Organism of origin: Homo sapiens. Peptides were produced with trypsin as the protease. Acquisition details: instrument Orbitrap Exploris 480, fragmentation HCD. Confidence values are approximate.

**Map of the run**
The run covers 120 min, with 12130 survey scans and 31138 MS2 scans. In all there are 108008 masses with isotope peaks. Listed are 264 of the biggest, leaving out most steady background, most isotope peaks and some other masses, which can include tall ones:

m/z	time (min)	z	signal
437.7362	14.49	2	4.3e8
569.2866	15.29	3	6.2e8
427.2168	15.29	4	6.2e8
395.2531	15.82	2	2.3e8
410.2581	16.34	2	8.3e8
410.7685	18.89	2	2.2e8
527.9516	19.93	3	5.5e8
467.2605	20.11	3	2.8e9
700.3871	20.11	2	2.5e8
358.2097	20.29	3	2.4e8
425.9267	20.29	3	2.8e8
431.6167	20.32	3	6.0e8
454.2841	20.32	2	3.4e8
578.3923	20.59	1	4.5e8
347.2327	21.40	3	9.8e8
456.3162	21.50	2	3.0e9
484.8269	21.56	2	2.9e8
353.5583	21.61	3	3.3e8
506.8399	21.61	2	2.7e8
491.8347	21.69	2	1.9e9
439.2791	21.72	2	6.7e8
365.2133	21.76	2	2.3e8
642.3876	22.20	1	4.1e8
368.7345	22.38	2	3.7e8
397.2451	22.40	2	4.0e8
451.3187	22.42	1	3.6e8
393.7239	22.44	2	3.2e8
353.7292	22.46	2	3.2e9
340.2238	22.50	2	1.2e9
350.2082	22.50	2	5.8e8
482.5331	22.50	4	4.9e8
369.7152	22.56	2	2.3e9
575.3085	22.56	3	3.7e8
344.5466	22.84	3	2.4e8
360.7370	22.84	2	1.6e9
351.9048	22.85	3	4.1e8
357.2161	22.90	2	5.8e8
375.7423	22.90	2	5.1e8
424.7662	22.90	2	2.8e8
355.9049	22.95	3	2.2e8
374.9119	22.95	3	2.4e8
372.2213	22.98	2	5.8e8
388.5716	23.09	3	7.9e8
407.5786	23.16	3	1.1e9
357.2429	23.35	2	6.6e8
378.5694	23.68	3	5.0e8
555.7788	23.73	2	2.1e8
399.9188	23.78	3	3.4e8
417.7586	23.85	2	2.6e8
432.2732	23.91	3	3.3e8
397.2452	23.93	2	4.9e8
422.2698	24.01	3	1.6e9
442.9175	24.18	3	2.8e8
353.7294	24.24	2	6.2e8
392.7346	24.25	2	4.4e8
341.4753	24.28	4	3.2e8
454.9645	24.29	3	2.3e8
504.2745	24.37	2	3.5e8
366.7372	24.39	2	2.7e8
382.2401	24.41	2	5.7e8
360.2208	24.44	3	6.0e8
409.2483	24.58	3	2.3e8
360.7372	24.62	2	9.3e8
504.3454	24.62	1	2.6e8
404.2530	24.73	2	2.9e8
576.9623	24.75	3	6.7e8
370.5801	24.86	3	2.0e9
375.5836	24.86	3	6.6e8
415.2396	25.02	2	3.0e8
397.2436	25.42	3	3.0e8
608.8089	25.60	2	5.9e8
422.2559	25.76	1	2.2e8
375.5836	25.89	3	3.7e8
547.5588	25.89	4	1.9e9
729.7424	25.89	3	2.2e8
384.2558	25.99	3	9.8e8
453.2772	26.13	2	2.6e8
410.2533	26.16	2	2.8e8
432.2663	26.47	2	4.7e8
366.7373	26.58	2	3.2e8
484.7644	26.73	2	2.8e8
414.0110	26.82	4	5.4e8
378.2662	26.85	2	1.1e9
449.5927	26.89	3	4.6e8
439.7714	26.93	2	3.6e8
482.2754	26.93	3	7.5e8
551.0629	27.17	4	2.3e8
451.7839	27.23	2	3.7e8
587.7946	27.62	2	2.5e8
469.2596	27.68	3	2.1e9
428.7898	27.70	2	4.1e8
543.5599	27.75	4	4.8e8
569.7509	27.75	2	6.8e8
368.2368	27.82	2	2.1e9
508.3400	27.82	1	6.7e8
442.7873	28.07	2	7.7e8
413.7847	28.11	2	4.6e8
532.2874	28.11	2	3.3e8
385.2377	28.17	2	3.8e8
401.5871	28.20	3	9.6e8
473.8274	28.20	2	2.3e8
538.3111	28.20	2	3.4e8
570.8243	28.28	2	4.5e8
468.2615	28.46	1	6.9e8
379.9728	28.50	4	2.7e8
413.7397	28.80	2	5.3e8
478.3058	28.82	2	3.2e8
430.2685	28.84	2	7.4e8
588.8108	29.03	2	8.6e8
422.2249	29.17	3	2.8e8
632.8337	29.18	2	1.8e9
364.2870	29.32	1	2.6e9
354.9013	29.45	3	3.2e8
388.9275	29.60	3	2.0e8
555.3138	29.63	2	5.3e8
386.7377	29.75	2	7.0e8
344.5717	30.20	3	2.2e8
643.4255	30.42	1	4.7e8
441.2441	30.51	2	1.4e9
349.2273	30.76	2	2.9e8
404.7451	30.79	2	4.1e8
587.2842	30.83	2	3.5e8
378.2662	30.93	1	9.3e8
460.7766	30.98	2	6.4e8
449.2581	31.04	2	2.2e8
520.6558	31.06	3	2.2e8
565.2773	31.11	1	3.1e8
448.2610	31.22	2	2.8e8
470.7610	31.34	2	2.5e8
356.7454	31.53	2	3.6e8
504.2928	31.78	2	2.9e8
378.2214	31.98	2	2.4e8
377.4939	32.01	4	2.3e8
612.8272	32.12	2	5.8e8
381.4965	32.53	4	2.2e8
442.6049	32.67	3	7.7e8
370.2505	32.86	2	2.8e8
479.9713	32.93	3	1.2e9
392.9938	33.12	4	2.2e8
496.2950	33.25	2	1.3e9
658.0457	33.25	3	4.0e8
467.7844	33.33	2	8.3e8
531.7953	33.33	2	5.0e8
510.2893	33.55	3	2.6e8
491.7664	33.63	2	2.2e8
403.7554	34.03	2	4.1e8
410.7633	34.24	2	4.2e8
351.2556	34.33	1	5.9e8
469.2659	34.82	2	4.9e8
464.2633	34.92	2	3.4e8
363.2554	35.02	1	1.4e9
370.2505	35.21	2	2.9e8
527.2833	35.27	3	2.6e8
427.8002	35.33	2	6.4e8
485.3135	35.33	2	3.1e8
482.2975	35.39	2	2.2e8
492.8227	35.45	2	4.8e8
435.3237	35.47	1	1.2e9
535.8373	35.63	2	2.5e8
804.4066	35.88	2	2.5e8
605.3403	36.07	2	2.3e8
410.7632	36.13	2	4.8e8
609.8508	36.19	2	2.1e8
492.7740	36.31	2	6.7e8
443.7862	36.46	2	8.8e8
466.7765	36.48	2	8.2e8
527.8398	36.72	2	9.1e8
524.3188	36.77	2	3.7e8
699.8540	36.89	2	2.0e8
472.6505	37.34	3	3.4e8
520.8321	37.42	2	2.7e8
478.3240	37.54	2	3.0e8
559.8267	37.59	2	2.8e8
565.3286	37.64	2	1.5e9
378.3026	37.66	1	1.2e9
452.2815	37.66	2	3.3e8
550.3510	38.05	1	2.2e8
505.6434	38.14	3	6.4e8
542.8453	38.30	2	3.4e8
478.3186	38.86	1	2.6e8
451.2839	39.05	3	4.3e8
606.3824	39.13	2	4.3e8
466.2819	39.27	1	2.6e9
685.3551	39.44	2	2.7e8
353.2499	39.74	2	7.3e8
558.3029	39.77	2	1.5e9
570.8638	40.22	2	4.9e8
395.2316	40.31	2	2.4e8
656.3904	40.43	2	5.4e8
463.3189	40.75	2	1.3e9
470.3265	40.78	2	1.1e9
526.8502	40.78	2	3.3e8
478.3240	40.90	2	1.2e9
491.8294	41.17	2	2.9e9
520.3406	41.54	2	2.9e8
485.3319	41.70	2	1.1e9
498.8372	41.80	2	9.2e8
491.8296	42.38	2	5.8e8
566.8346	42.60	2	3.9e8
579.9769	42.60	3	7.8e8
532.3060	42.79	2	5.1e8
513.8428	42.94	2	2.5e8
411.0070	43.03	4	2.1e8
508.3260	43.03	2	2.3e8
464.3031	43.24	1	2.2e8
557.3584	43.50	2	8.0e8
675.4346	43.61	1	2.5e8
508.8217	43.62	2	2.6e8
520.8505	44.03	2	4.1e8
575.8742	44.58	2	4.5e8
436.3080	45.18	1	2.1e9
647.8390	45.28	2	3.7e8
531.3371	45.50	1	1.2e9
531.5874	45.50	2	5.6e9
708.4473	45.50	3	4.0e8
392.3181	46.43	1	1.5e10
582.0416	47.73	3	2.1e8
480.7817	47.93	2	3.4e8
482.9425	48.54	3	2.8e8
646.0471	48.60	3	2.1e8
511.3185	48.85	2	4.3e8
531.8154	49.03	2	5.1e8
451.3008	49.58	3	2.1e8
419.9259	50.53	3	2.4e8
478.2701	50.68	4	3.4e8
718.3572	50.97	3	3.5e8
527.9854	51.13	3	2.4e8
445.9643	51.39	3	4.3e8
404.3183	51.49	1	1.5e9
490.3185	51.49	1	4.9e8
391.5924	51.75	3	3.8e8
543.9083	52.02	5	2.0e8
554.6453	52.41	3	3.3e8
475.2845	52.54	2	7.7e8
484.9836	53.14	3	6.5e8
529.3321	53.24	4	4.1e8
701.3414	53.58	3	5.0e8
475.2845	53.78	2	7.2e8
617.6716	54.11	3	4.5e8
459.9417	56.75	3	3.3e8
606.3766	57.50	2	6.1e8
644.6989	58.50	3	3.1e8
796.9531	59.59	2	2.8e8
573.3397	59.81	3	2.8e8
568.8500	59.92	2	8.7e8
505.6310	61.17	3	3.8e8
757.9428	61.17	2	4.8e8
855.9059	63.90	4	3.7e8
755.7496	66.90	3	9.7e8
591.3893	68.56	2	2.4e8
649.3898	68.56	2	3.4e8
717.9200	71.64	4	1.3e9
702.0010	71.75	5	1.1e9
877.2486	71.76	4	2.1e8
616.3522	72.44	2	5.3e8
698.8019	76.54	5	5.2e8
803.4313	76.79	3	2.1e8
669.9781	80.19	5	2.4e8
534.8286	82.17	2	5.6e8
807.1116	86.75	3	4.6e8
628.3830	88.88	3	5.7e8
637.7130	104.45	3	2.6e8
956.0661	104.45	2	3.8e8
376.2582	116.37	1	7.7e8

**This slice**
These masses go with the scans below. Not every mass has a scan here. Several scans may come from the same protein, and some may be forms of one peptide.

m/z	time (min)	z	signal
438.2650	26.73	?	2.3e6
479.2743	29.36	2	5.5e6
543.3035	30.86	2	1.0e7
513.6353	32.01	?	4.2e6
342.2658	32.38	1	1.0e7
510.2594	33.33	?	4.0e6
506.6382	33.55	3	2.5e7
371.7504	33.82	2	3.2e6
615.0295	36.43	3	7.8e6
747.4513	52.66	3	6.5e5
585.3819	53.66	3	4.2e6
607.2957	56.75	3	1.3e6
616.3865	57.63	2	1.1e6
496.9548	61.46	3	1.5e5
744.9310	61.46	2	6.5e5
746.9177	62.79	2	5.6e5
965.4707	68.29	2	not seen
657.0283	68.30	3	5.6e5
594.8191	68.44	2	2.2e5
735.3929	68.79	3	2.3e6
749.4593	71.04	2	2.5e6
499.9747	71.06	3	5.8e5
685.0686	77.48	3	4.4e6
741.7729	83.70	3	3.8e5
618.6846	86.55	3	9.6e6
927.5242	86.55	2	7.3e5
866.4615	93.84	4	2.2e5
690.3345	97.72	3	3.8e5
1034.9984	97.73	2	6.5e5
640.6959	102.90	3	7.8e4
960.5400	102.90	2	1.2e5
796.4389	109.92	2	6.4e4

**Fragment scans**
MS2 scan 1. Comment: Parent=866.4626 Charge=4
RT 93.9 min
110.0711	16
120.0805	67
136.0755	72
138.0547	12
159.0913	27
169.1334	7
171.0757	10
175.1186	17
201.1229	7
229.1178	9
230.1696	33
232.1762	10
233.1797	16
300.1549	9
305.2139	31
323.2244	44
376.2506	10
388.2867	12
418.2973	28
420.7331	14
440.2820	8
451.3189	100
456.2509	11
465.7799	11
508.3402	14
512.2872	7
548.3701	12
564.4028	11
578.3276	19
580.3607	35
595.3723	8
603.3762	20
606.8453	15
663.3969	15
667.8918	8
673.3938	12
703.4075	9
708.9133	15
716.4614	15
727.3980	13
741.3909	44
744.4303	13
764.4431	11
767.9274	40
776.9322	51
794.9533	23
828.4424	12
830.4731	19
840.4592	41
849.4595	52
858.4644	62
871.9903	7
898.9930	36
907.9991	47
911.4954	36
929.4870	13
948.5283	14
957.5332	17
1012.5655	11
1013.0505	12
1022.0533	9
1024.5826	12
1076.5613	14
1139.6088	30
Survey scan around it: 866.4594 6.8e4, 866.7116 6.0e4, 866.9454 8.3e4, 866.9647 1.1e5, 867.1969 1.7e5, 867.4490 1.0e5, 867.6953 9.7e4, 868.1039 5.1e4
Proposed sequence: (+304.21)-IK(+304.21)W(+15.99)GDAGAEYVVESTGVFTTM(+15.99)EK(+304.21)
ID confidence: 65%
Runners-up: something else (confidence 35%)
Ion assignments:
m/z 451.3189: y1
m/z 580.3607: y2
m/z 727.3980: y3
m/z 828.4424: y4
m/z 929.4870: y5
m/z 1076.5613: y6
m/z 418.2973: b1
m/z 776.9322: b9^2
m/z 858.4644: b10^2
m/z 907.9991: b11^2
m/z 957.5332: b12^2
m/z 1022.0533: b13^2
m/z 663.3969: y3-CH4SO
m/z 764.4431: y4-CH4SO
m/z 1012.5655: y6-CH4SO
m/z 667.8918: b7-H2O^2
m/z 703.4075: b8-H2O^2
m/z 767.9274: b9-H2O^2
m/z 849.4595: b10-H2O^2
m/z 898.9930: b11-H2O^2
m/z 948.5283: b12-H2O^2
m/z 1013.0505: b13-H2O^2
m/z 201.1229: VE-CO internal
m/z 229.1178: VE internal
m/z 120.0805: F immonium
m/z 136.0755: Y immonium
m/z 159.0913: W immonium
m/z 305.2139: intact tag

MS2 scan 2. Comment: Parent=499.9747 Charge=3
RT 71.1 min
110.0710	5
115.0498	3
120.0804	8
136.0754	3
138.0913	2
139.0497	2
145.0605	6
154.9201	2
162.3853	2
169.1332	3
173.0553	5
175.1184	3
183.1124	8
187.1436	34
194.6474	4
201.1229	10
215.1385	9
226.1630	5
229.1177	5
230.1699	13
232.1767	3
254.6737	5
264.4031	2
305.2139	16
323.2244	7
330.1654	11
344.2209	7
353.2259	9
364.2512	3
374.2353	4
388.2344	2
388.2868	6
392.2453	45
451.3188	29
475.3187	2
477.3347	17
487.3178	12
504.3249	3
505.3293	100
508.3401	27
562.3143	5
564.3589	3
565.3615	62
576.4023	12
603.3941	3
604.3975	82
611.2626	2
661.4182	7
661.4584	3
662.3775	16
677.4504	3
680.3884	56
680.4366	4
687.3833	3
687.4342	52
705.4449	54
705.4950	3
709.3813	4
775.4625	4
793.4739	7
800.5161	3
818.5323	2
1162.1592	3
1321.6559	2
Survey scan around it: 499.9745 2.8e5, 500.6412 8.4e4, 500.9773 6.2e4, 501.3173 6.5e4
Proposed sequence: (+304.21)-SIVTLDGGK(+304.21)
ID confidence: 99%
Runners-up: none found
Ion assignments:
m/z 451.3188: y1
m/z 226.1630: y1^2
m/z 508.3401: y2
m/z 254.6737: y2^2
m/z 565.3615: y3
m/z 680.3884: y4
m/z 793.4739: y5
m/z 392.2453: b1
m/z 505.3293: b2
m/z 604.3975: b3
m/z 705.4449: b4
m/z 818.5323: b5
m/z 662.3775: y4-H2O
m/z 775.4625: y5-H2O
m/z 388.2344: y5-H2O^2
m/z 487.3178: b2-H2O
m/z 687.4342: b4-H2O
m/z 800.5161: b5-H2O
m/z 364.2512: a1
m/z 477.3347: a2
m/z 576.4023: a3
m/z 677.4504: a4
m/z 115.0498: GG internal
m/z 145.0605: DG-CO internal
m/z 173.0553: DG internal
m/z 183.1124: VT-H2O internal
m/z 187.1436: TL-CO internal
m/z 201.1229: VT internal
m/z 215.1385: TL internal
m/z 229.1177: LD internal
m/z 330.1654: TLD internal
m/z 305.2139: intact tag

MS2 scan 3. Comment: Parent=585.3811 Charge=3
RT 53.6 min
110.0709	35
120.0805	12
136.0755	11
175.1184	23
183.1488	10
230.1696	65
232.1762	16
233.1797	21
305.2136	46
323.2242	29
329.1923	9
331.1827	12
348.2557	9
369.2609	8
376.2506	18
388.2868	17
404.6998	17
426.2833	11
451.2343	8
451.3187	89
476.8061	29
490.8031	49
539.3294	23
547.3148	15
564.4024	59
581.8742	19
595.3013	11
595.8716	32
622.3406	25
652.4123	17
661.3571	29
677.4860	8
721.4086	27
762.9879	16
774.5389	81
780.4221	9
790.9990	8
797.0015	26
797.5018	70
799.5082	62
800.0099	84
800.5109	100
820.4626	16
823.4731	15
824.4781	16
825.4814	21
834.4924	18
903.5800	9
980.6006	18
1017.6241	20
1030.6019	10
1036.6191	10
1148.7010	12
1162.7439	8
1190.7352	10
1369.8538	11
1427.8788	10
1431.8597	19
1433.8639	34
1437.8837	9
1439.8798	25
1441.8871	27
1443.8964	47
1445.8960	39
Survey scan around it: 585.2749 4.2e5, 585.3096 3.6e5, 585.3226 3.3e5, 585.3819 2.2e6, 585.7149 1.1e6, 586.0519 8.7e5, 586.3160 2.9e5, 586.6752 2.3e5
Proposed sequence: (+304.21)-K(+304.21)NEPIIK(+304.21)
ID confidence: 95%
Runners-up: none found
Ion assignments:
m/z 451.3187: y1
m/z 564.4024: y2
m/z 677.4860: y3
m/z 774.5389: y4
m/z 903.5800: y5
m/z 1017.6241: y6
m/z 369.2609: b1^2
m/z 426.2833: b2^2
m/z 980.6006: b3
m/z 490.8031: b3^2
m/z 539.3294: b4^2
m/z 1190.7352: b5
m/z 595.8716: b5^2
m/z 652.4123: b6^2
m/z 1162.7439: a5
m/z 305.2136: intact tag
Probably mixed in: (+304.21)-AGNNM(+15.99)LLVGVHGPR, 3+, precursor 585.66. Ions: y1 175.1184, y3 329.1923, b3 547.3148, y6 622.3406, b4 661.3571, y7 721.4086, y8 834.4924

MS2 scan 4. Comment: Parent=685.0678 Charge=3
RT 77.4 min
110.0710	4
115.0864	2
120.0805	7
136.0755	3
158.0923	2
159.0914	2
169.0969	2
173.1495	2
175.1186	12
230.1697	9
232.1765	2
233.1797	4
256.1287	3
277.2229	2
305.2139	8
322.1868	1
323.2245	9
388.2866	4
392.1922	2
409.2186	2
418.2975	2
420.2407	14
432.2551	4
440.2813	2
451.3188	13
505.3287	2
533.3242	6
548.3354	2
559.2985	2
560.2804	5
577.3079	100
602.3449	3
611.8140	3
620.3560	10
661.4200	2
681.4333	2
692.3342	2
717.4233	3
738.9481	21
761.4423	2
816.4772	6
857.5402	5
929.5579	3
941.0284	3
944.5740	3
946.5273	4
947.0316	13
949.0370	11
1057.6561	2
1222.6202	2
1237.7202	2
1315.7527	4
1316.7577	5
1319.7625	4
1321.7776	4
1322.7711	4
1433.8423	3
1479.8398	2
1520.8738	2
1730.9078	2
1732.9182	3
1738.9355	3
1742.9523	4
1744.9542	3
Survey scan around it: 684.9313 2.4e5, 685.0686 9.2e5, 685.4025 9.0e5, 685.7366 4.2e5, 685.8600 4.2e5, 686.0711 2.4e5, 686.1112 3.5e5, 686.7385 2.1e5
Proposed sequence: (+304.21)-DISPVLK(+304.21)DPASFR
ID confidence: 99%
Runners-up: none found
Ion assignments:
m/z 175.1186: y1
m/z 322.1868: y2
m/z 409.2186: y3
m/z 577.3079: y5
m/z 692.3342: y6
m/z 1237.7202: y8
m/z 1433.8423: y10
m/z 1520.8738: y11
m/z 420.2407: b1
m/z 533.3242: b2
m/z 620.3560: b3
m/z 816.4772: b5
m/z 929.5579: b6
m/z 681.4333: b7^2
m/z 738.9481: b8^2
m/z 158.0923: y1-NH3
m/z 392.1922: y3-NH3
m/z 559.2985: y5-H2O
m/z 560.2804: y5-NH3
m/z 1319.7625: y9-NH3
m/z 602.3449: b3-H2O
m/z 505.3287: a2
m/z 169.0969: PA internal
m/z 256.1287: PAS internal
m/z 548.3354: K(+304.21)D internal
m/z 661.4200: LK(+304.21)D internal
m/z 857.5402: PVLK(+304.21)D internal
m/z 120.0805: F immonium
m/z 305.2139: intact tag

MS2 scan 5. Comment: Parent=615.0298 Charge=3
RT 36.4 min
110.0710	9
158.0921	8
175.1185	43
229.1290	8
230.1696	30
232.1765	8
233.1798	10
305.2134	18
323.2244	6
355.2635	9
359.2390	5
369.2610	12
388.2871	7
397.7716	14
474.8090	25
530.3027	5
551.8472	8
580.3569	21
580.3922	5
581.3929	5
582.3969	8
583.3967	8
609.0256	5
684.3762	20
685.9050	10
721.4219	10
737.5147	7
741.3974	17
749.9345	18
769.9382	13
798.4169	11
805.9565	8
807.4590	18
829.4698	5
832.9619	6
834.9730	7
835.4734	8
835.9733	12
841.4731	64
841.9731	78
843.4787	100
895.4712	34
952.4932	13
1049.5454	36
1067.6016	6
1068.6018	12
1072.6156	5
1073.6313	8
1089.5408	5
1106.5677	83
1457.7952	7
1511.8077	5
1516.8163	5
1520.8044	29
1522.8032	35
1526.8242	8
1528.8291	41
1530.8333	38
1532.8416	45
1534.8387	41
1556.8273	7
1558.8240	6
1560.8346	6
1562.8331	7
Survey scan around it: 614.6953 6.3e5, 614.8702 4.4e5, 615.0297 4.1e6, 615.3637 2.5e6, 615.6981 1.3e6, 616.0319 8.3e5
Proposed sequence: (+304.21)-K(+304.21)GPGPGGPGGAGVAR
ID confidence: 99%
Runners-up: none found
Ion assignments:
m/z 175.1185: y1
m/z 530.3027: y6
m/z 684.3762: y8
m/z 741.3974: y9
m/z 798.4169: y10
m/z 895.4712: y11
m/z 952.4932: y12
m/z 1049.5454: y13
m/z 1106.5677: y14
m/z 737.5147: b1
m/z 369.2610: b1^2
m/z 397.7716: b2^2
m/z 474.8090: b4^2
m/z 551.8472: b6^2
m/z 580.3569: b7^2
m/z 685.9050: b10^2
m/z 721.4219: b11^2
m/z 749.9345: b12^2
m/z 158.0921: y1-NH3
m/z 229.1290: y2-NH3
m/z 1089.5408: y14-NH3
m/z 609.0256: prec-H2O^3
m/z 305.2134: intact tag

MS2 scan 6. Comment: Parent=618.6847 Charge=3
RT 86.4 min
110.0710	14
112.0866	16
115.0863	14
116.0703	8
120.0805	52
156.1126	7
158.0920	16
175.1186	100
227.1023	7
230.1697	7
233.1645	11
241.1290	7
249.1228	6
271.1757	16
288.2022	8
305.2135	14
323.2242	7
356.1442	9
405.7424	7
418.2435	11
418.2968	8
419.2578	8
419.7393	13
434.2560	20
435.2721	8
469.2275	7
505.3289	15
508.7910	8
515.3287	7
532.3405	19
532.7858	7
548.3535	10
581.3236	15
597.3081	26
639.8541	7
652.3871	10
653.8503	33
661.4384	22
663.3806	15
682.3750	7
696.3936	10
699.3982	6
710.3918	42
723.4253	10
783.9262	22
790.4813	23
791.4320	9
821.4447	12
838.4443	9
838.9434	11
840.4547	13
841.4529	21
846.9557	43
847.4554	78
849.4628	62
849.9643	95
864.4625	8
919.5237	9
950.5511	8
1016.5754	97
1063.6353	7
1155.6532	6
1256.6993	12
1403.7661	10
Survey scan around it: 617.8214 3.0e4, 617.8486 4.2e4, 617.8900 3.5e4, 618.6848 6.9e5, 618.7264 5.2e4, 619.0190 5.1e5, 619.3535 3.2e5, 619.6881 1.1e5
Proposed sequence: (+304.21)-EFTRPEEIIFLR
ID confidence: 99%
Runners-up: none found
Ion assignments:
m/z 175.1186: y1
m/z 288.2022: y2
m/z 435.2721: y3
m/z 548.3535: y4
m/z 661.4384: y5
m/z 790.4813: y6
m/z 919.5237: y7
m/z 1016.5754: y8
m/z 508.7910: y8^2
m/z 434.2560: b1
m/z 581.3236: b2
m/z 682.3750: b3
m/z 419.7393: b4^2
m/z 532.7858: b6^2
m/z 597.3081: b7^2
m/z 653.8503: b8^2
m/z 710.3918: b9^2
m/z 783.9262: b10^2
m/z 158.0920: y1-NH3
m/z 271.1757: y2-NH3
m/z 418.2435: y3-NH3
m/z 1155.6532: y9-NH3
m/z 1256.6993: y10-NH3
m/z 1403.7661: y11-NH3
m/z 821.4447: b4-NH3
m/z 227.1023: PE internal
m/z 249.1228: FT internal
m/z 356.1442: PEE internal
m/z 469.2275: PEEI internal
m/z 112.0866: R-NH3 immonium
m/z 120.0805: F immonium
m/z 305.2135: intact tag

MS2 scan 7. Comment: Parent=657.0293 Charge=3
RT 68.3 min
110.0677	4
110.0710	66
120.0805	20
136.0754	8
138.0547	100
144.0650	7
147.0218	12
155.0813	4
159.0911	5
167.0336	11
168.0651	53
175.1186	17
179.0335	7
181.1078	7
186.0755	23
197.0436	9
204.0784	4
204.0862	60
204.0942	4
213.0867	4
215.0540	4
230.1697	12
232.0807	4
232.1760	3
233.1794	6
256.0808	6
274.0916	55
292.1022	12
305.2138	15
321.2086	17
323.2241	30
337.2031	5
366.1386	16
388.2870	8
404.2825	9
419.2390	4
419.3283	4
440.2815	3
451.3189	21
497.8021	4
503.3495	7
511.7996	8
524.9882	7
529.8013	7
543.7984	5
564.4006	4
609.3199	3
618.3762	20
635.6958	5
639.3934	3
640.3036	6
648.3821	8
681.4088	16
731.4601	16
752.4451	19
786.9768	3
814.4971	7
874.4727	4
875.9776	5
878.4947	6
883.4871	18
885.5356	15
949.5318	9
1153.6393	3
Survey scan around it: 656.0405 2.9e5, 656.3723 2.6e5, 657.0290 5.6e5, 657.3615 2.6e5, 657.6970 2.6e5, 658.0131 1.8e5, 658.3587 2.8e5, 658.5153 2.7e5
Proposed sequence: (+304.21)-VVDLM(+15.99)AHMASK(+304.21)E(+14.02)
ID confidence: 90%
Runners-up: none found
Ion assignments:
m/z 681.4088: y3
m/z 752.4451: y4
m/z 883.4871: y5
m/z 404.2825: b1
m/z 503.3495: b2
m/z 618.3762: b3
m/z 731.4601: b4
m/z 878.4947: b5
m/z 949.5318: b6
m/z 543.7984: b7^2
m/z 609.3199: b8^2
m/z 144.0650: y1-H2O
m/z 814.4971: b5-CH4SO
m/z 885.5356: b6-CH4SO
m/z 1153.6393: b8-CH4SO
m/z 635.6958: prec-CH4SO^3
m/z 110.0710: H immonium
m/z 305.2138: intact tag

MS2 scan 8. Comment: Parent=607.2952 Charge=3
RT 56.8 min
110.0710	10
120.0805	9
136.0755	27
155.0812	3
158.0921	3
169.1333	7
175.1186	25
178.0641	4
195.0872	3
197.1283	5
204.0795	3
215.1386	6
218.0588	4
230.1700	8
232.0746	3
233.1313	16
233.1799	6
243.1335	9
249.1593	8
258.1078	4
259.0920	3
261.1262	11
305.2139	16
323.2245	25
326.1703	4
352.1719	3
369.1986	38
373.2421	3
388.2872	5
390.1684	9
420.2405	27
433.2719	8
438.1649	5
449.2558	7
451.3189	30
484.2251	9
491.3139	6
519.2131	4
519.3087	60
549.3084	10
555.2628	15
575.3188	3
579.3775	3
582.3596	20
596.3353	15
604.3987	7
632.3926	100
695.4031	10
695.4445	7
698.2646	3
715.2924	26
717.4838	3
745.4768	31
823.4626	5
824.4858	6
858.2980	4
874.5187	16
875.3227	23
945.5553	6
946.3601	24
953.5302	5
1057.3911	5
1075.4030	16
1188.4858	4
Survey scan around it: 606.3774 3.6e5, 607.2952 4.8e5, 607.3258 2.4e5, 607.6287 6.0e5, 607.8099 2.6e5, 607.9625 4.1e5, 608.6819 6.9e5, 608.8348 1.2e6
Proposed sequence: (+304.21)-DVLLEAC(+57.02)C(+57.02)ADGHR
ID confidence: 99%
Runners-up: none found
Ion assignments:
m/z 175.1186: y1
m/z 369.1986: y3
m/z 484.2251: y4
m/z 555.2628: y5
m/z 715.2924: y6
m/z 875.3227: y7
m/z 438.1649: y7^2
m/z 946.3601: y8
m/z 1075.4030: y9
m/z 1188.4858: y10
m/z 420.2405: b1
m/z 519.3087: b2
m/z 632.3926: b3
m/z 745.4768: b4
m/z 874.5187: b5
m/z 945.5553: b6
m/z 158.0921: y1-NH3
m/z 352.1719: y3-NH3
m/z 698.2646: y6-NH3
m/z 858.2980: y7-NH3
m/z 1057.3911: y9-H2O
m/z 491.3139: a2
m/z 604.3987: a3
m/z 717.4838: a4
m/z 195.0872: GH internal
m/z 204.0795: AC(+57.02)-CO internal
m/z 215.1386: LE-CO internal
m/z 232.0746: AC(+57.02) internal
m/z 243.1335: LE internal
m/z 110.0710: H immonium
m/z 305.2139: intact tag

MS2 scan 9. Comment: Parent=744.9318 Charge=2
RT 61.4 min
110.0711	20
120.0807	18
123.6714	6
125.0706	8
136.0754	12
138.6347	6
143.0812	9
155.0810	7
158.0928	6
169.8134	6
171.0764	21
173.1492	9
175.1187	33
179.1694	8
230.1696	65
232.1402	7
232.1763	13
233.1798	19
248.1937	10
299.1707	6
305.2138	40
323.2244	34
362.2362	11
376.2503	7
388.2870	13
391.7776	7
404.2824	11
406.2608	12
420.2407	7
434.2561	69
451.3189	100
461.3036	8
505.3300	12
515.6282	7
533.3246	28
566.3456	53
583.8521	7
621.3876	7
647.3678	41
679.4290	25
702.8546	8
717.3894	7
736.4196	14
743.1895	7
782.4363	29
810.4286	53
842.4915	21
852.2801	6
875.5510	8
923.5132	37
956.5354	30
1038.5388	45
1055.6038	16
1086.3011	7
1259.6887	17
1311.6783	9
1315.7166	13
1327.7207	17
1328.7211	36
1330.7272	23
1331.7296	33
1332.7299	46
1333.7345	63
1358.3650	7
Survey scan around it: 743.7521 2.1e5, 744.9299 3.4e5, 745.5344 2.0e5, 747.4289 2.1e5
Proposed sequence: (+304.21)-EVNYIDK(+304.21)
ID confidence: 99%
Runners-up: none found
Ion assignments:
m/z 451.3189: y1
m/z 566.3456: y2
m/z 679.4290: y3
m/z 842.4915: y4
m/z 956.5354: y5
m/z 1055.6038: y6
m/z 434.2561: b1
m/z 533.3246: b2
m/z 647.3678: b3
m/z 810.4286: b4
m/z 923.5132: b5
m/z 1038.5388: b6
m/z 406.2608: a1
m/z 505.3300: a2
m/z 782.4363: a4
m/z 736.4196: prec-NH3^2
m/z 136.0754: Y immonium
m/z 305.2138: intact tag

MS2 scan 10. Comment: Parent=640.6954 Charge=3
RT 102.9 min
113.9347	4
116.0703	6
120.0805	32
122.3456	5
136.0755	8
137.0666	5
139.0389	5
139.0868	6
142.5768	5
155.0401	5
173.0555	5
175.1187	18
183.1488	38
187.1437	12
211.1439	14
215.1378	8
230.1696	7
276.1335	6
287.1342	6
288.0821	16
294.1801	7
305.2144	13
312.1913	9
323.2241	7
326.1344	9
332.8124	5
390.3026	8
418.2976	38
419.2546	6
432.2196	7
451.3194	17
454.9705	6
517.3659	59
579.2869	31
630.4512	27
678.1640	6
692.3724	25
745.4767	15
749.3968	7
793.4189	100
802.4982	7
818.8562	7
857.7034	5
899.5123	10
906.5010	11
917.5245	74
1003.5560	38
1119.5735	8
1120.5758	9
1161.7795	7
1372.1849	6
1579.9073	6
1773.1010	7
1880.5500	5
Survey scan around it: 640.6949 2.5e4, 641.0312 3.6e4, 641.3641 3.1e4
Proposed sequence: (+304.21)-LVIN(+0.98)GN(+0.98)PITIFQER
ID confidence: 99%
Runners-up: none found
Ion assignments:
m/z 175.1187: y1
m/z 432.2196: y3
m/z 579.2869: y4
m/z 692.3724: y5
m/z 793.4189: y6
m/z 906.5010: y7
m/z 1003.5560: y8
m/z 418.2976: b1
m/z 517.3659: b2
m/z 630.4512: b3
m/z 745.4767: b4
m/z 802.4982: b5
m/z 917.5245: b6
m/z 287.1342: y2-NH3
m/z 899.5123: b6-H2O
m/z 390.3026: a1
m/z 173.0555: N(+0.98)G internal
m/z 183.1488: PI-CO internal
m/z 187.1437: IT-CO internal
m/z 211.1439: PI internal
m/z 215.1378: IT internal
m/z 276.1335: FQ internal
m/z 288.0821: N(+0.98)GN(+0.98) internal
m/z 294.1801: PIT-H2O internal
m/z 312.1913: PIT internal
m/z 120.0805: F immonium
m/z 305.2144: intact tag

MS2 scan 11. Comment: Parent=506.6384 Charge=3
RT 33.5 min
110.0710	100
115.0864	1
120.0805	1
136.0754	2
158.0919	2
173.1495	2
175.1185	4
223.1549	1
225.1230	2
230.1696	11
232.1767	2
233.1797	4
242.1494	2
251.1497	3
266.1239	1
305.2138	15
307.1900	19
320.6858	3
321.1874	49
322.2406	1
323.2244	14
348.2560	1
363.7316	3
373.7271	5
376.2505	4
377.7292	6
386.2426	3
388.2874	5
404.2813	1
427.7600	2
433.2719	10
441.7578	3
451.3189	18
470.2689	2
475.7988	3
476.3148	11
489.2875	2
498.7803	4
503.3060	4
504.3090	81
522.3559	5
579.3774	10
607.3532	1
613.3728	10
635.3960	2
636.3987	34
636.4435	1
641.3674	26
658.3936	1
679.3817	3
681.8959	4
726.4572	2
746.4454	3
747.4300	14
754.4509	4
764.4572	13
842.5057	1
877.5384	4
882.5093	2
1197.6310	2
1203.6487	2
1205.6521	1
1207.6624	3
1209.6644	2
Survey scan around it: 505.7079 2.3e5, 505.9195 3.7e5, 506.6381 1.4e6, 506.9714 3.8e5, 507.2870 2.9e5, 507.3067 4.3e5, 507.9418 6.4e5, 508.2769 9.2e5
Proposed sequence: (+304.21)-AGAHLQGGAK(+304.21)
ID confidence: 99%
Runners-up: none found
Ion assignments:
m/z 451.3189: y1
m/z 522.3559: y2
m/z 579.3774: y3
m/z 636.3987: y4
m/z 764.4572: y5
m/z 877.5384: y6
m/z 376.2505: b1
m/z 433.2719: b2
m/z 504.3090: b3
m/z 641.3674: b4
m/z 321.1874: b4^2
m/z 754.4509: b5
m/z 377.7292: b5^2
m/z 882.5093: b6
m/z 441.7578: b6^2
m/z 470.2689: b7^2
m/z 498.7803: b8^2
m/z 747.4300: y5-NH3
m/z 348.2560: a1
m/z 476.3148: a3
m/z 613.3728: a4
m/z 726.4572: a5
m/z 223.1549: HL-CO internal
m/z 242.1494: LQ internal
m/z 251.1497: HL internal
m/z 266.1239: GAH internal
m/z 110.0710: H immonium
m/z 305.2138: intact tag

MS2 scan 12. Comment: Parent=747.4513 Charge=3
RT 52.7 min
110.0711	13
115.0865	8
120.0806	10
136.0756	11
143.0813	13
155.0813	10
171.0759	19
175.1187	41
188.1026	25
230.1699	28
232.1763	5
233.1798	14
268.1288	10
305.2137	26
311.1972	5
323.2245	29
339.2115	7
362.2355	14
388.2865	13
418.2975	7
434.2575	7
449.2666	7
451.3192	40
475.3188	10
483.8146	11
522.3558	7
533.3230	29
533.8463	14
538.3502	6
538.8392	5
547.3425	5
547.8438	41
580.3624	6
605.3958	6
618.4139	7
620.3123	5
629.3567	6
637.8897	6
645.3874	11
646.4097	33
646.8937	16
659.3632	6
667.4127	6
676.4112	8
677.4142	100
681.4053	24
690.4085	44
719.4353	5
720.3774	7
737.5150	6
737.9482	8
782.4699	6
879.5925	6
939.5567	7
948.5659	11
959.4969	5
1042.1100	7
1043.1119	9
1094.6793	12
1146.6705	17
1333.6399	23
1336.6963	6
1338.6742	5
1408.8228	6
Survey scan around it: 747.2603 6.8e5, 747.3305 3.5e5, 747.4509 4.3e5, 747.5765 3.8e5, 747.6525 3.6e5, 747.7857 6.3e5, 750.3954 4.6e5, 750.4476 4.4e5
Proposed sequence: (+304.21)-K(+304.21)AASQPTSLAPEK(+304.21)
ID confidence: 99%
Runners-up: none found
Ion assignments:
m/z 451.3192: y1
m/z 580.3624: y2
m/z 677.4142: y3
m/z 339.2115: y3^2
m/z 948.5659: y6
m/z 1146.6705: y8
m/z 737.5150: b1
m/z 879.5925: b3
m/z 483.8146: b4^2
m/z 1094.6793: b5
m/z 547.8438: b5^2
m/z 646.8937: b7^2
m/z 690.4085: b8^2
m/z 782.4699: b10^2
m/z 629.3567: y9-NH3^2
m/z 538.8392: b5-H2O^2
m/z 637.8897: b7-H2O^2
m/z 681.4053: b8-H2O^2
m/z 737.9482: b9-H2O^2
m/z 115.0865: AA-CO internal
m/z 143.0813: AA internal
m/z 305.2137: intact tag

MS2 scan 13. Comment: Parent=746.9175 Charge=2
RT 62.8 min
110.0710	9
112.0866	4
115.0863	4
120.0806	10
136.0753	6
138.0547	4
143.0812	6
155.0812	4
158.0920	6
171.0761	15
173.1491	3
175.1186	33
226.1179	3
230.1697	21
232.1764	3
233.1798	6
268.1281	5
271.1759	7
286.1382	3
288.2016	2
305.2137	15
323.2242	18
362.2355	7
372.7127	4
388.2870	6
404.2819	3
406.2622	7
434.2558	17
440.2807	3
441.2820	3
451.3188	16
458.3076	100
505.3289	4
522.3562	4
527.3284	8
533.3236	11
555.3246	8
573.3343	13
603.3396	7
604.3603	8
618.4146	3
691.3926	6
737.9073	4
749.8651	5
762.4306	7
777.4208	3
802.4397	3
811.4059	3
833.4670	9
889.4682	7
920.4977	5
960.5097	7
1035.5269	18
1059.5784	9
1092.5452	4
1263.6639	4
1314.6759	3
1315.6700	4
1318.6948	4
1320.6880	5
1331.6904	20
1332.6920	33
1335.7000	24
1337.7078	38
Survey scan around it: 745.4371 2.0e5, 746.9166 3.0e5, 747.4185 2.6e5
Proposed sequence: (+304.21)-EVASAASDGLLR
ID confidence: 99%
Runners-up: none found
Ion assignments:
m/z 175.1186: y1
m/z 288.2016: y2
m/z 458.3076: y4
m/z 573.3343: y5
m/z 802.4397: y8
m/z 889.4682: y9
m/z 960.5097: y10
m/z 1059.5784: y11
m/z 434.2558: b1
m/z 533.3236: b2
m/z 604.3603: b3
m/z 691.3926: b4
m/z 762.4306: b5
m/z 833.4670: b6
m/z 920.4977: b7
m/z 1035.5269: b8
m/z 1092.5452: b9
m/z 158.0920: y1-NH3
m/z 271.1759: y2-NH3
m/z 441.2820: y4-NH3
m/z 555.3246: y5-H2O
m/z 406.2622: a1
m/z 505.3289: a2
m/z 737.9073: prec-H2O^2
m/z 115.0863: AA-CO internal
m/z 143.0812: AA internal
m/z 286.1382: DGL internal
m/z 112.0866: R-NH3 immonium
m/z 305.2137: intact tag

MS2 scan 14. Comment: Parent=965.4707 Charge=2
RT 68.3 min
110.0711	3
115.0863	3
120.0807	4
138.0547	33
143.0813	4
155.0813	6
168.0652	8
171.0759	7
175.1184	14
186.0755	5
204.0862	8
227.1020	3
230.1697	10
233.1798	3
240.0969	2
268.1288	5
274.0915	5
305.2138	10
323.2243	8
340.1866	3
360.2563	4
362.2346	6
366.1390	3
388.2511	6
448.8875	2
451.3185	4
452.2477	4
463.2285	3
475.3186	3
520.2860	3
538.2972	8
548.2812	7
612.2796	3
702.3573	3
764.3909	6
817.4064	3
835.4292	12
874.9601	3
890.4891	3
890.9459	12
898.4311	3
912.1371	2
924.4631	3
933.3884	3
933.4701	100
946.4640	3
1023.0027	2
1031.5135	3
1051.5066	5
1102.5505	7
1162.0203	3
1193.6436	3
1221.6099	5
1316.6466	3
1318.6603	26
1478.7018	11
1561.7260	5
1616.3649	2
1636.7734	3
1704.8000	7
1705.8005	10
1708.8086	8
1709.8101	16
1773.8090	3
Proposed sequence: (+304.21)-M(+15.99)C(+57.02)PGLSEAPELYSR
ID confidence: 99%
Runners-up: none found
Ion assignments:
m/z 175.1184: y1
m/z 538.2972: y4
m/z 764.3909: y6
m/z 835.4292: y7
m/z 1051.5066: y9
m/z 1221.6099: y11
m/z 1318.6603: y12
m/z 1478.7018: y13
m/z 452.2477: b1
m/z 612.2796: b2
m/z 520.2860: y4-H2O
m/z 946.4640: y8-H2O
m/z 548.2812: b2-CH4SO
m/z 702.3573: b4-CH4SO
m/z 1031.5135: b7-CH4SO
m/z 1102.5505: b8-CH4SO
m/z 933.4701: prec-CH4SO^2
m/z 340.1866: PEL internal
m/z 305.2138: intact tag

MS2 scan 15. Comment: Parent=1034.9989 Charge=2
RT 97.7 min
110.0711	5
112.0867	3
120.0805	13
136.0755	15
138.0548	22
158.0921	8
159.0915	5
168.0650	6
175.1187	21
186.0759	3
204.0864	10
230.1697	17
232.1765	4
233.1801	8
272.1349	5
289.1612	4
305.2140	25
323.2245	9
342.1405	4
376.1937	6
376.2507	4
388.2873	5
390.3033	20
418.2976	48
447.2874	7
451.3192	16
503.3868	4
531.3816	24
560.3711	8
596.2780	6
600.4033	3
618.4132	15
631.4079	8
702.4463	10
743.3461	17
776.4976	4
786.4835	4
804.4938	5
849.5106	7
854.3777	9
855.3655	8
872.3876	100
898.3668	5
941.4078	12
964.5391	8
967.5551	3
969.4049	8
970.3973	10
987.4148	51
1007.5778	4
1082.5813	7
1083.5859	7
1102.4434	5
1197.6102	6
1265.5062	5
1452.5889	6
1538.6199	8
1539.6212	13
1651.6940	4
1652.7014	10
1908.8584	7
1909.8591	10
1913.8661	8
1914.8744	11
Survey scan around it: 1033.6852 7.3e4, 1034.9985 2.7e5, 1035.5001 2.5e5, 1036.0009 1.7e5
Proposed sequence: (+304.21)-LISWYDN(+0.98)EFGYSNR
ID confidence: 99%
Runners-up: none found
Ion assignments:
m/z 175.1187: y1
m/z 289.1612: y2
m/z 376.1937: y3
m/z 596.2780: y5
m/z 743.3461: y6
m/z 872.3876: y7
m/z 987.4148: y8
m/z 1102.4434: y9
m/z 1265.5062: y10
m/z 1538.6199: y12
m/z 1651.6940: y13
m/z 418.2976: b1
m/z 531.3816: b2
m/z 618.4132: b3
m/z 804.4938: b4
m/z 967.5551: b5
m/z 1082.5813: b6
m/z 1197.6102: b7
m/z 158.0921: y1-NH3
m/z 272.1349: y2-NH3
m/z 854.3777: y7-H2O
m/z 855.3655: y7-NH3
m/z 969.4049: y8-H2O
m/z 970.3973: y8-NH3
m/z 600.4033: b3-H2O
m/z 786.4835: b4-H2O
m/z 390.3033: a1
m/z 503.3868: a2
m/z 776.4976: a4
m/z 112.0867: R-NH3 immonium
m/z 120.0805: F immonium
m/z 136.0755: Y immonium
m/z 159.0915: W immonium
m/z 305.2140: intact tag
m/z 1083.5859: b6 iso1
m/z 1539.6212: y12 iso1

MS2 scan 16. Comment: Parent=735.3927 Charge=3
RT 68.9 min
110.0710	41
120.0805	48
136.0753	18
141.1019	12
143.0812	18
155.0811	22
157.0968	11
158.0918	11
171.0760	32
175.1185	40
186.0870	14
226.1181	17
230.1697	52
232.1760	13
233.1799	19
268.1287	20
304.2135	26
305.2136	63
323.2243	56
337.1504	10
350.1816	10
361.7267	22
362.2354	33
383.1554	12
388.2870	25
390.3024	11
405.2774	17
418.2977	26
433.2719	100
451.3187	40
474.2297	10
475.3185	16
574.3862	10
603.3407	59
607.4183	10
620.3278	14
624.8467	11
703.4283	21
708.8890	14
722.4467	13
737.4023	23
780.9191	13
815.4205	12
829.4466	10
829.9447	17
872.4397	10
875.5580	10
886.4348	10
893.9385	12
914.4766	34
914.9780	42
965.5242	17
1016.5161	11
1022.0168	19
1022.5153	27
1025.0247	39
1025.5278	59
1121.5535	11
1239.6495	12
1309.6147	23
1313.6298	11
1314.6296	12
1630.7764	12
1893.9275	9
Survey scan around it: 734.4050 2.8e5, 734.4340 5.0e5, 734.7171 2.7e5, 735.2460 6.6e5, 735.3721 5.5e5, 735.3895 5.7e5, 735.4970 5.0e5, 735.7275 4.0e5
Proposed sequence: (+304.21)-LGVEFDETTADDRK(+304.21)
ID confidence: 99%
Runners-up: none found
Ion assignments:
m/z 451.3187: y1
m/z 607.4183: y2
m/z 304.2135: y2^2
m/z 722.4467: y3
m/z 361.7267: y3^2
m/z 1239.6495: y8
m/z 620.3278: y8^2
m/z 1630.7764: y11
m/z 893.9385: y13^2
m/z 418.2977: b1
m/z 475.3185: b2
m/z 574.3862: b3
m/z 703.4283: b4
m/z 965.5242: b6
m/z 390.3024: a1
m/z 120.0805: F immonium
m/z 305.2136: intact tag

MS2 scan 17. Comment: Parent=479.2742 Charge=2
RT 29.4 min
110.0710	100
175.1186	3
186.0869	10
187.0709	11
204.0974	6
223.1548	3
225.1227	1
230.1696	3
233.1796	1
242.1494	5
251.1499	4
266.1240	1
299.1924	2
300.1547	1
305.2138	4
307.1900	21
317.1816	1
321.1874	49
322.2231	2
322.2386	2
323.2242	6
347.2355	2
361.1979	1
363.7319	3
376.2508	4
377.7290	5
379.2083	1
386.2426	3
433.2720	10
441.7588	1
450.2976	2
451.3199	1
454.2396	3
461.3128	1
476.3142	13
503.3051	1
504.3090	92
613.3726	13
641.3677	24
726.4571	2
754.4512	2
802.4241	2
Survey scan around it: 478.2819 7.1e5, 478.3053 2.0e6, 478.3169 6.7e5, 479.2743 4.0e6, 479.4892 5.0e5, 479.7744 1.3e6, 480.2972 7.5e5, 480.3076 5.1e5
Relative to scan 11, this peptide measures about 560.36 Da lighter. Shared peaks include scan 11's b1, b2, b3, b4, b4^2, b5, b5^2 and b6^2. Shifted by that mass: that scan's y5 to 204.0974 (y2 here), y6 to 317.1816 (y3 here).
Proposed sequence: (+304.21)-AGAHLQG
ID confidence: 99%
Runners-up: none found
Ion assignments:
m/z 204.0974: y2
m/z 317.1816: y3
m/z 454.2396: y4
m/z 376.2508: b1
m/z 433.2720: b2
m/z 504.3090: b3
m/z 641.3677: b4
m/z 321.1874: b4^2
m/z 754.4512: b5
m/z 377.7290: b5^2
m/z 441.7588: b6^2
m/z 186.0869: y2-H2O
m/z 187.0709: y2-NH3
m/z 300.1547: y3-NH3
m/z 476.3142: a3
m/z 613.3726: a4
m/z 726.4571: a5
m/z 223.1548: HL-CO internal
m/z 242.1494: LQ internal
m/z 251.1499: HL internal
m/z 266.1240: GAH internal
m/z 379.2083: HLQ internal
m/z 110.0710: H immonium
m/z 305.2138: intact tag

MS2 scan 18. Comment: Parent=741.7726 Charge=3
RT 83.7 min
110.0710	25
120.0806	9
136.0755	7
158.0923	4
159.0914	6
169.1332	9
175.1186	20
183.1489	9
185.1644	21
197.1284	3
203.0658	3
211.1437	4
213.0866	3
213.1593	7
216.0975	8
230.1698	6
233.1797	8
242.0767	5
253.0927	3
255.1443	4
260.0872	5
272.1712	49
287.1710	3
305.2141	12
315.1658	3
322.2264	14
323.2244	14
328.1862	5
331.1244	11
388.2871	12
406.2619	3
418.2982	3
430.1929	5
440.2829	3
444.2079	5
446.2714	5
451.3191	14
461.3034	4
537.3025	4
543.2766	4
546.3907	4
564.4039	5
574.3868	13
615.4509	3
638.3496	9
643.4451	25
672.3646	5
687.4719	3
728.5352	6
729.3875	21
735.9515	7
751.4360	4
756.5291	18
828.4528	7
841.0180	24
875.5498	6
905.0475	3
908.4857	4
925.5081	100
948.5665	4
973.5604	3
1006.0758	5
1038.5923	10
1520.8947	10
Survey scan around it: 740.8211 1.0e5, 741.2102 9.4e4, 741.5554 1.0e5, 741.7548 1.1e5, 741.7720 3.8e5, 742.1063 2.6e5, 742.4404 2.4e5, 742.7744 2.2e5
Proposed sequence: VLDSGAPIK(+304.21)IPVGPETLGR
ID confidence: 99%
Runners-up: none found
Ion assignments:
m/z 175.1186: y1
m/z 446.2714: y4
m/z 672.3646: y6
m/z 729.3875: y7
m/z 828.4528: y8
m/z 925.5081: y9
m/z 1038.5923: y10
m/z 735.9515: y11^2
m/z 841.0180: y13^2
m/z 905.0475: y15^2
m/z 948.5665: y16^2
m/z 1006.0758: y17^2
m/z 213.1593: b2
m/z 328.1862: b3
m/z 543.2766: b6
m/z 158.0923: y1-NH3
m/z 908.4857: y9-NH3
m/z 185.1644: a2
m/z 216.0975: SGA internal
m/z 242.0767: DSG-H2O internal
m/z 260.0872: DSG internal
m/z 331.1244: DSGA internal
m/z 643.4451: PIK(+304.21) internal
m/z 756.5291: PIK(+304.21)I internal
m/z 305.2141: intact tag

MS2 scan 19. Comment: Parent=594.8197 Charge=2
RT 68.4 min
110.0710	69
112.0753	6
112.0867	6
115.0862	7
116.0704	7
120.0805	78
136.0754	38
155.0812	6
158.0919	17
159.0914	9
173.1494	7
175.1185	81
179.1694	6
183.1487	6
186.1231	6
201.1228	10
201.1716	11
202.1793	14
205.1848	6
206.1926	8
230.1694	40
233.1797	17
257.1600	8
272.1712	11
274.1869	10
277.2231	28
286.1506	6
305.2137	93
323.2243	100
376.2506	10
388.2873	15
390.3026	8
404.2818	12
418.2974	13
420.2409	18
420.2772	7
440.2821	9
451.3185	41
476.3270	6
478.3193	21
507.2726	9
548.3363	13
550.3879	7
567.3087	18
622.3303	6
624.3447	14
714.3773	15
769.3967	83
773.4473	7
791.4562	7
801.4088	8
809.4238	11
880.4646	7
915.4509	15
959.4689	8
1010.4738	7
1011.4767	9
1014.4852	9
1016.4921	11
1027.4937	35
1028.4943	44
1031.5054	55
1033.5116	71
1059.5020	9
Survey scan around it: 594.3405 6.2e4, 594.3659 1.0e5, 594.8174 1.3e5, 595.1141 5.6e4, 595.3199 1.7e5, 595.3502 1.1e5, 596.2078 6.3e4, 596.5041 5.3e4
Proposed sequence: (+304.21)-DFFSNVR
ID confidence: 99%
Runners-up: none found
Ion assignments:
m/z 175.1185: y1
m/z 274.1869: y2
m/z 622.3303: y5
m/z 769.3967: y6
m/z 420.2409: b1
m/z 567.3087: b2
m/z 714.3773: b3
m/z 801.4088: b4
m/z 915.4509: b5
m/z 158.0919: y1-NH3
m/z 257.1600: y2-NH3
m/z 112.0867: R-NH3 immonium
m/z 120.0805: F immonium
m/z 305.2137: intact tag

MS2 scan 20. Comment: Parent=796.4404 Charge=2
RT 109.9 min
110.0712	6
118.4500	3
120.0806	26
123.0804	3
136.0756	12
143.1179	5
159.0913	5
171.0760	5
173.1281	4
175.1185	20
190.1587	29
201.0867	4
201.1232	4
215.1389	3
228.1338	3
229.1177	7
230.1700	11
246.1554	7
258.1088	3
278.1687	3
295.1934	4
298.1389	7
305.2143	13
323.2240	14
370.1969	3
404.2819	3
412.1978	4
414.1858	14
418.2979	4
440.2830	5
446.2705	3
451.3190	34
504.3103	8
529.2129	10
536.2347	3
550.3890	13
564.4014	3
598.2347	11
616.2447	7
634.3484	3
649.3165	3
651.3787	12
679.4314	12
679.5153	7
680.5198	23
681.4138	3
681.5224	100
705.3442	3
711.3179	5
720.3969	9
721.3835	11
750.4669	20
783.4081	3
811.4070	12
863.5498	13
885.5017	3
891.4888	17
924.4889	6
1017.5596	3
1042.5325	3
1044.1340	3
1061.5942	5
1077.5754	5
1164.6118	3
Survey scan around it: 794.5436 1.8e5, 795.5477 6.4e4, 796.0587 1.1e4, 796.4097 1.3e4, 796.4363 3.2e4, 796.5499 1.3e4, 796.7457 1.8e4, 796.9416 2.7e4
Proposed sequence: unidentified

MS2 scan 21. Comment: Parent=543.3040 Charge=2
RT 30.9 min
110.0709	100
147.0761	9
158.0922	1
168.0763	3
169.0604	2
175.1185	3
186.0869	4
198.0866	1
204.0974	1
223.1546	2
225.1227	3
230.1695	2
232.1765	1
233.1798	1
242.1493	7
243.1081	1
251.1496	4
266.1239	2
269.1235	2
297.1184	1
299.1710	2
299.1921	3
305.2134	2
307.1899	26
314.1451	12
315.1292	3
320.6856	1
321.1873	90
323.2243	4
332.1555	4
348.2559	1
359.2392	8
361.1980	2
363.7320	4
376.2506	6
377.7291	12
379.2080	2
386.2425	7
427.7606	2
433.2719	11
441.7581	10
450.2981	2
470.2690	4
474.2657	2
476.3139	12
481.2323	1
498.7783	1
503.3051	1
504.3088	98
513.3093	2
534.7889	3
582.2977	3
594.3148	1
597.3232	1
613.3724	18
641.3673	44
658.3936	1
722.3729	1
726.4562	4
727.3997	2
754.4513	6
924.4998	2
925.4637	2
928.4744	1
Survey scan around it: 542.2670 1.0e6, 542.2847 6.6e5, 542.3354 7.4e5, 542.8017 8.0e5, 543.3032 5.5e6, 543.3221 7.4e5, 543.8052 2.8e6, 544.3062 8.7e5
Compared with scan 17, this peptide measures about 128.06 Da heavier. Shared peaks include that scan's b1, b2, b3, b4, b4^2, b5, b5^2 and b6^2. Shifted by that mass: that scan's y2 to 332.1555 (y4 here), y4 to 582.2977 (y6 here).
Proposed sequence: (+304.21)-AGAHLQGGA
ID confidence: 99%
Runners-up: none found
Ion assignments:
m/z 147.0761: y2
m/z 204.0974: y3
m/z 332.1555: y4
m/z 582.2977: y6
m/z 376.2506: b1
m/z 433.2719: b2
m/z 504.3088: b3
m/z 641.3673: b4
m/z 321.1873: b4^2
m/z 754.4513: b5
m/z 377.7291: b5^2
m/z 441.7581: b6^2
m/z 470.2690: b7^2
m/z 498.7783: b8^2
m/z 186.0869: y3-H2O
m/z 314.1451: y4-H2O
m/z 315.1292: y4-NH3
m/z 348.2559: a1
m/z 476.3139: a3
m/z 613.3724: a4
m/z 726.4562: a5
m/z 534.7889: prec-NH3^2
m/z 223.1546: HL-CO internal
m/z 242.1493: LQ internal
m/z 243.1081: QGG internal
m/z 251.1496: HL internal
m/z 266.1239: GAH internal
m/z 299.1710: LQG internal
m/z 379.2080: HLQ internal
m/z 110.0709: H immonium
m/z 305.2134: intact tag

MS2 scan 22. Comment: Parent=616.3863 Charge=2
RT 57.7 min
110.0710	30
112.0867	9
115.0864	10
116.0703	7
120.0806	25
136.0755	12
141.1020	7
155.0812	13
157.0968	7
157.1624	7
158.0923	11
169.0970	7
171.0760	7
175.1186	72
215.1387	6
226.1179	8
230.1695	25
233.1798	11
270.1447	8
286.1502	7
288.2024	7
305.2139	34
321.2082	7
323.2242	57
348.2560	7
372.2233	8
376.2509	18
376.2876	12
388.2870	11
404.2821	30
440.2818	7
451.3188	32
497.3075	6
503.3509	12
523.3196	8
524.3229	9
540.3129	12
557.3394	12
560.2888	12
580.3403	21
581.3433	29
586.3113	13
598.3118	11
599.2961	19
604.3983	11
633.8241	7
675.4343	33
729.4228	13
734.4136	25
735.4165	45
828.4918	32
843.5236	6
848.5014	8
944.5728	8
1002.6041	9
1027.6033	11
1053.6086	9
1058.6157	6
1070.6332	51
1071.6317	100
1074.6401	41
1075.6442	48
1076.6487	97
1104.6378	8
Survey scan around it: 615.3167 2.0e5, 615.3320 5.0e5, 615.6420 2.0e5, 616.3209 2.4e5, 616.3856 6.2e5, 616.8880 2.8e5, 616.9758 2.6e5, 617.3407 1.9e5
Proposed sequence: (+304.21)-VVTAPATIR
ID confidence: 99%
Runners-up: none found
Ion assignments:
m/z 175.1186: y1
m/z 288.2024: y2
m/z 557.3394: y5
m/z 729.4228: y7
m/z 828.4918: y8
m/z 404.2821: b1
m/z 503.3509: b2
m/z 604.3983: b3
m/z 675.4343: b4
m/z 843.5236: b6
m/z 944.5728: b7
m/z 158.0923: y1-NH3
m/z 372.2233: y3-NH3
m/z 540.3129: y5-NH3
m/z 376.2876: a1
m/z 270.1447: TAP internal
m/z 112.0867: R-NH3 immonium
m/z 305.2139: intact tag

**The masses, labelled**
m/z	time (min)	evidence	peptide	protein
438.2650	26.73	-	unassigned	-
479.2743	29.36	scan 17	(+304.21)-AGAHLQG	GAPDH
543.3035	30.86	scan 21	(+304.21)-AGAHLQGGA	GAPDH
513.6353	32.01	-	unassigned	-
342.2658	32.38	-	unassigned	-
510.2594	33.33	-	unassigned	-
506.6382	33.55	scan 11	(+304.21)-AGAHLQGGAK(+304.21)	GAPDH
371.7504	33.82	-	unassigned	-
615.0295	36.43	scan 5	(+304.21)-K(+304.21)GPGPGGPGGAGVAR	NRGN
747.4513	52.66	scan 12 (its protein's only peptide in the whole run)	(+304.21)-K(+304.21)AASQPTSLAPEK(+304.21)	MBOAT7 (rests on one peptide)
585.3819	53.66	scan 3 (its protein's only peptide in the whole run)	(+304.21)-K(+304.21)NEPIIK(+304.21)	SEC31A (or a close relative) (rests on one peptide)
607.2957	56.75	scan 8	(+304.21)-DVLLEAC(+57.02)C(+57.02)ADGHR	FBLN1
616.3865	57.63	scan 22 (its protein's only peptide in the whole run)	(+304.21)-VVTAPATIR	MXRA5 (rests on one peptide)
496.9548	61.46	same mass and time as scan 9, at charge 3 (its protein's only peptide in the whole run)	(+304.21)-EVNYIDK(+304.21)	CRYZ (rests on one peptide)
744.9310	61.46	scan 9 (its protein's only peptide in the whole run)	(+304.21)-EVNYIDK(+304.21)	CRYZ (rests on one peptide)
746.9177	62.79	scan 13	(+304.21)-EVASAASDGLLR	PLEKHO2
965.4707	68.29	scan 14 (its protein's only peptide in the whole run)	(+304.21)-M(+15.99)C(+57.02)PGLSEAPELYSR	MRGPRF (rests on one peptide)
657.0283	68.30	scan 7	(+304.21)-VVDLM(+15.99)AHMASK(+304.21)E(+14.02)	GAPDH
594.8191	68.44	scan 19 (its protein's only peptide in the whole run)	(+304.21)-DFFSNVR	RIGI (rests on one peptide)
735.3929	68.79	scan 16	(+304.21)-LGVEFDETTADDRK(+304.21)	FABP3
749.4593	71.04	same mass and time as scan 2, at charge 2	(+304.21)-SIVTLDGGK(+304.21)	FABP3
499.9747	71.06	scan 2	(+304.21)-SIVTLDGGK(+304.21)	FABP3
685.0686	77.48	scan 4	(+304.21)-DISPVLK(+304.21)DPASFR	APRT
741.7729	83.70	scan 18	VLDSGAPIK(+304.21)IPVGPETLGR	ATP5F1B
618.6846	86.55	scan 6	(+304.21)-EFTRPEEIIFLR	FBLN1
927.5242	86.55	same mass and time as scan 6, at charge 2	(+304.21)-EFTRPEEIIFLR	FBLN1
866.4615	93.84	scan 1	(+304.21)-IK(+304.21)W(+15.99)GDAGAEYVVESTGVFTTM(+15.99)EK(+304.21) (uncertain)	GAPDH, if the peptide is right
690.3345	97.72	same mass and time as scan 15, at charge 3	(+304.21)-LISWYDN(+0.98)EFGYSNR	GAPDH
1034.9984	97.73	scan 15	(+304.21)-LISWYDN(+0.98)EFGYSNR	GAPDH
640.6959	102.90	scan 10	(+304.21)-LVIN(+0.98)GN(+0.98)PITIFQER	GAPDH
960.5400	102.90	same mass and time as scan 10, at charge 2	(+304.21)-LVIN(+0.98)GN(+0.98)PITIFQER	GAPDH
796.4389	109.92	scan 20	unassigned	-

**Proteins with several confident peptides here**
- Scans 2 and 16: 2 peptides of Fatty acid-binding protein, heart (FABP3, P05413). These scans cover residues 67-80 and 83-91 of its 133 residues.
- Scans 6 and 8: 2 peptides of Fibulin-1 (FBLN1, P23142). These scans cover residues 30-42 and 608-619 of its 703 residues.
- Scans 7, 10, 11, 15, 17 and 21: 6 peptides of Glyceraldehyde-3-phosphate dehydrogenase (GAPDH, P04406). These scans cover residues 67-80, 108-117 and 310-335 of its 335 residues. Scan 1 may belong here too.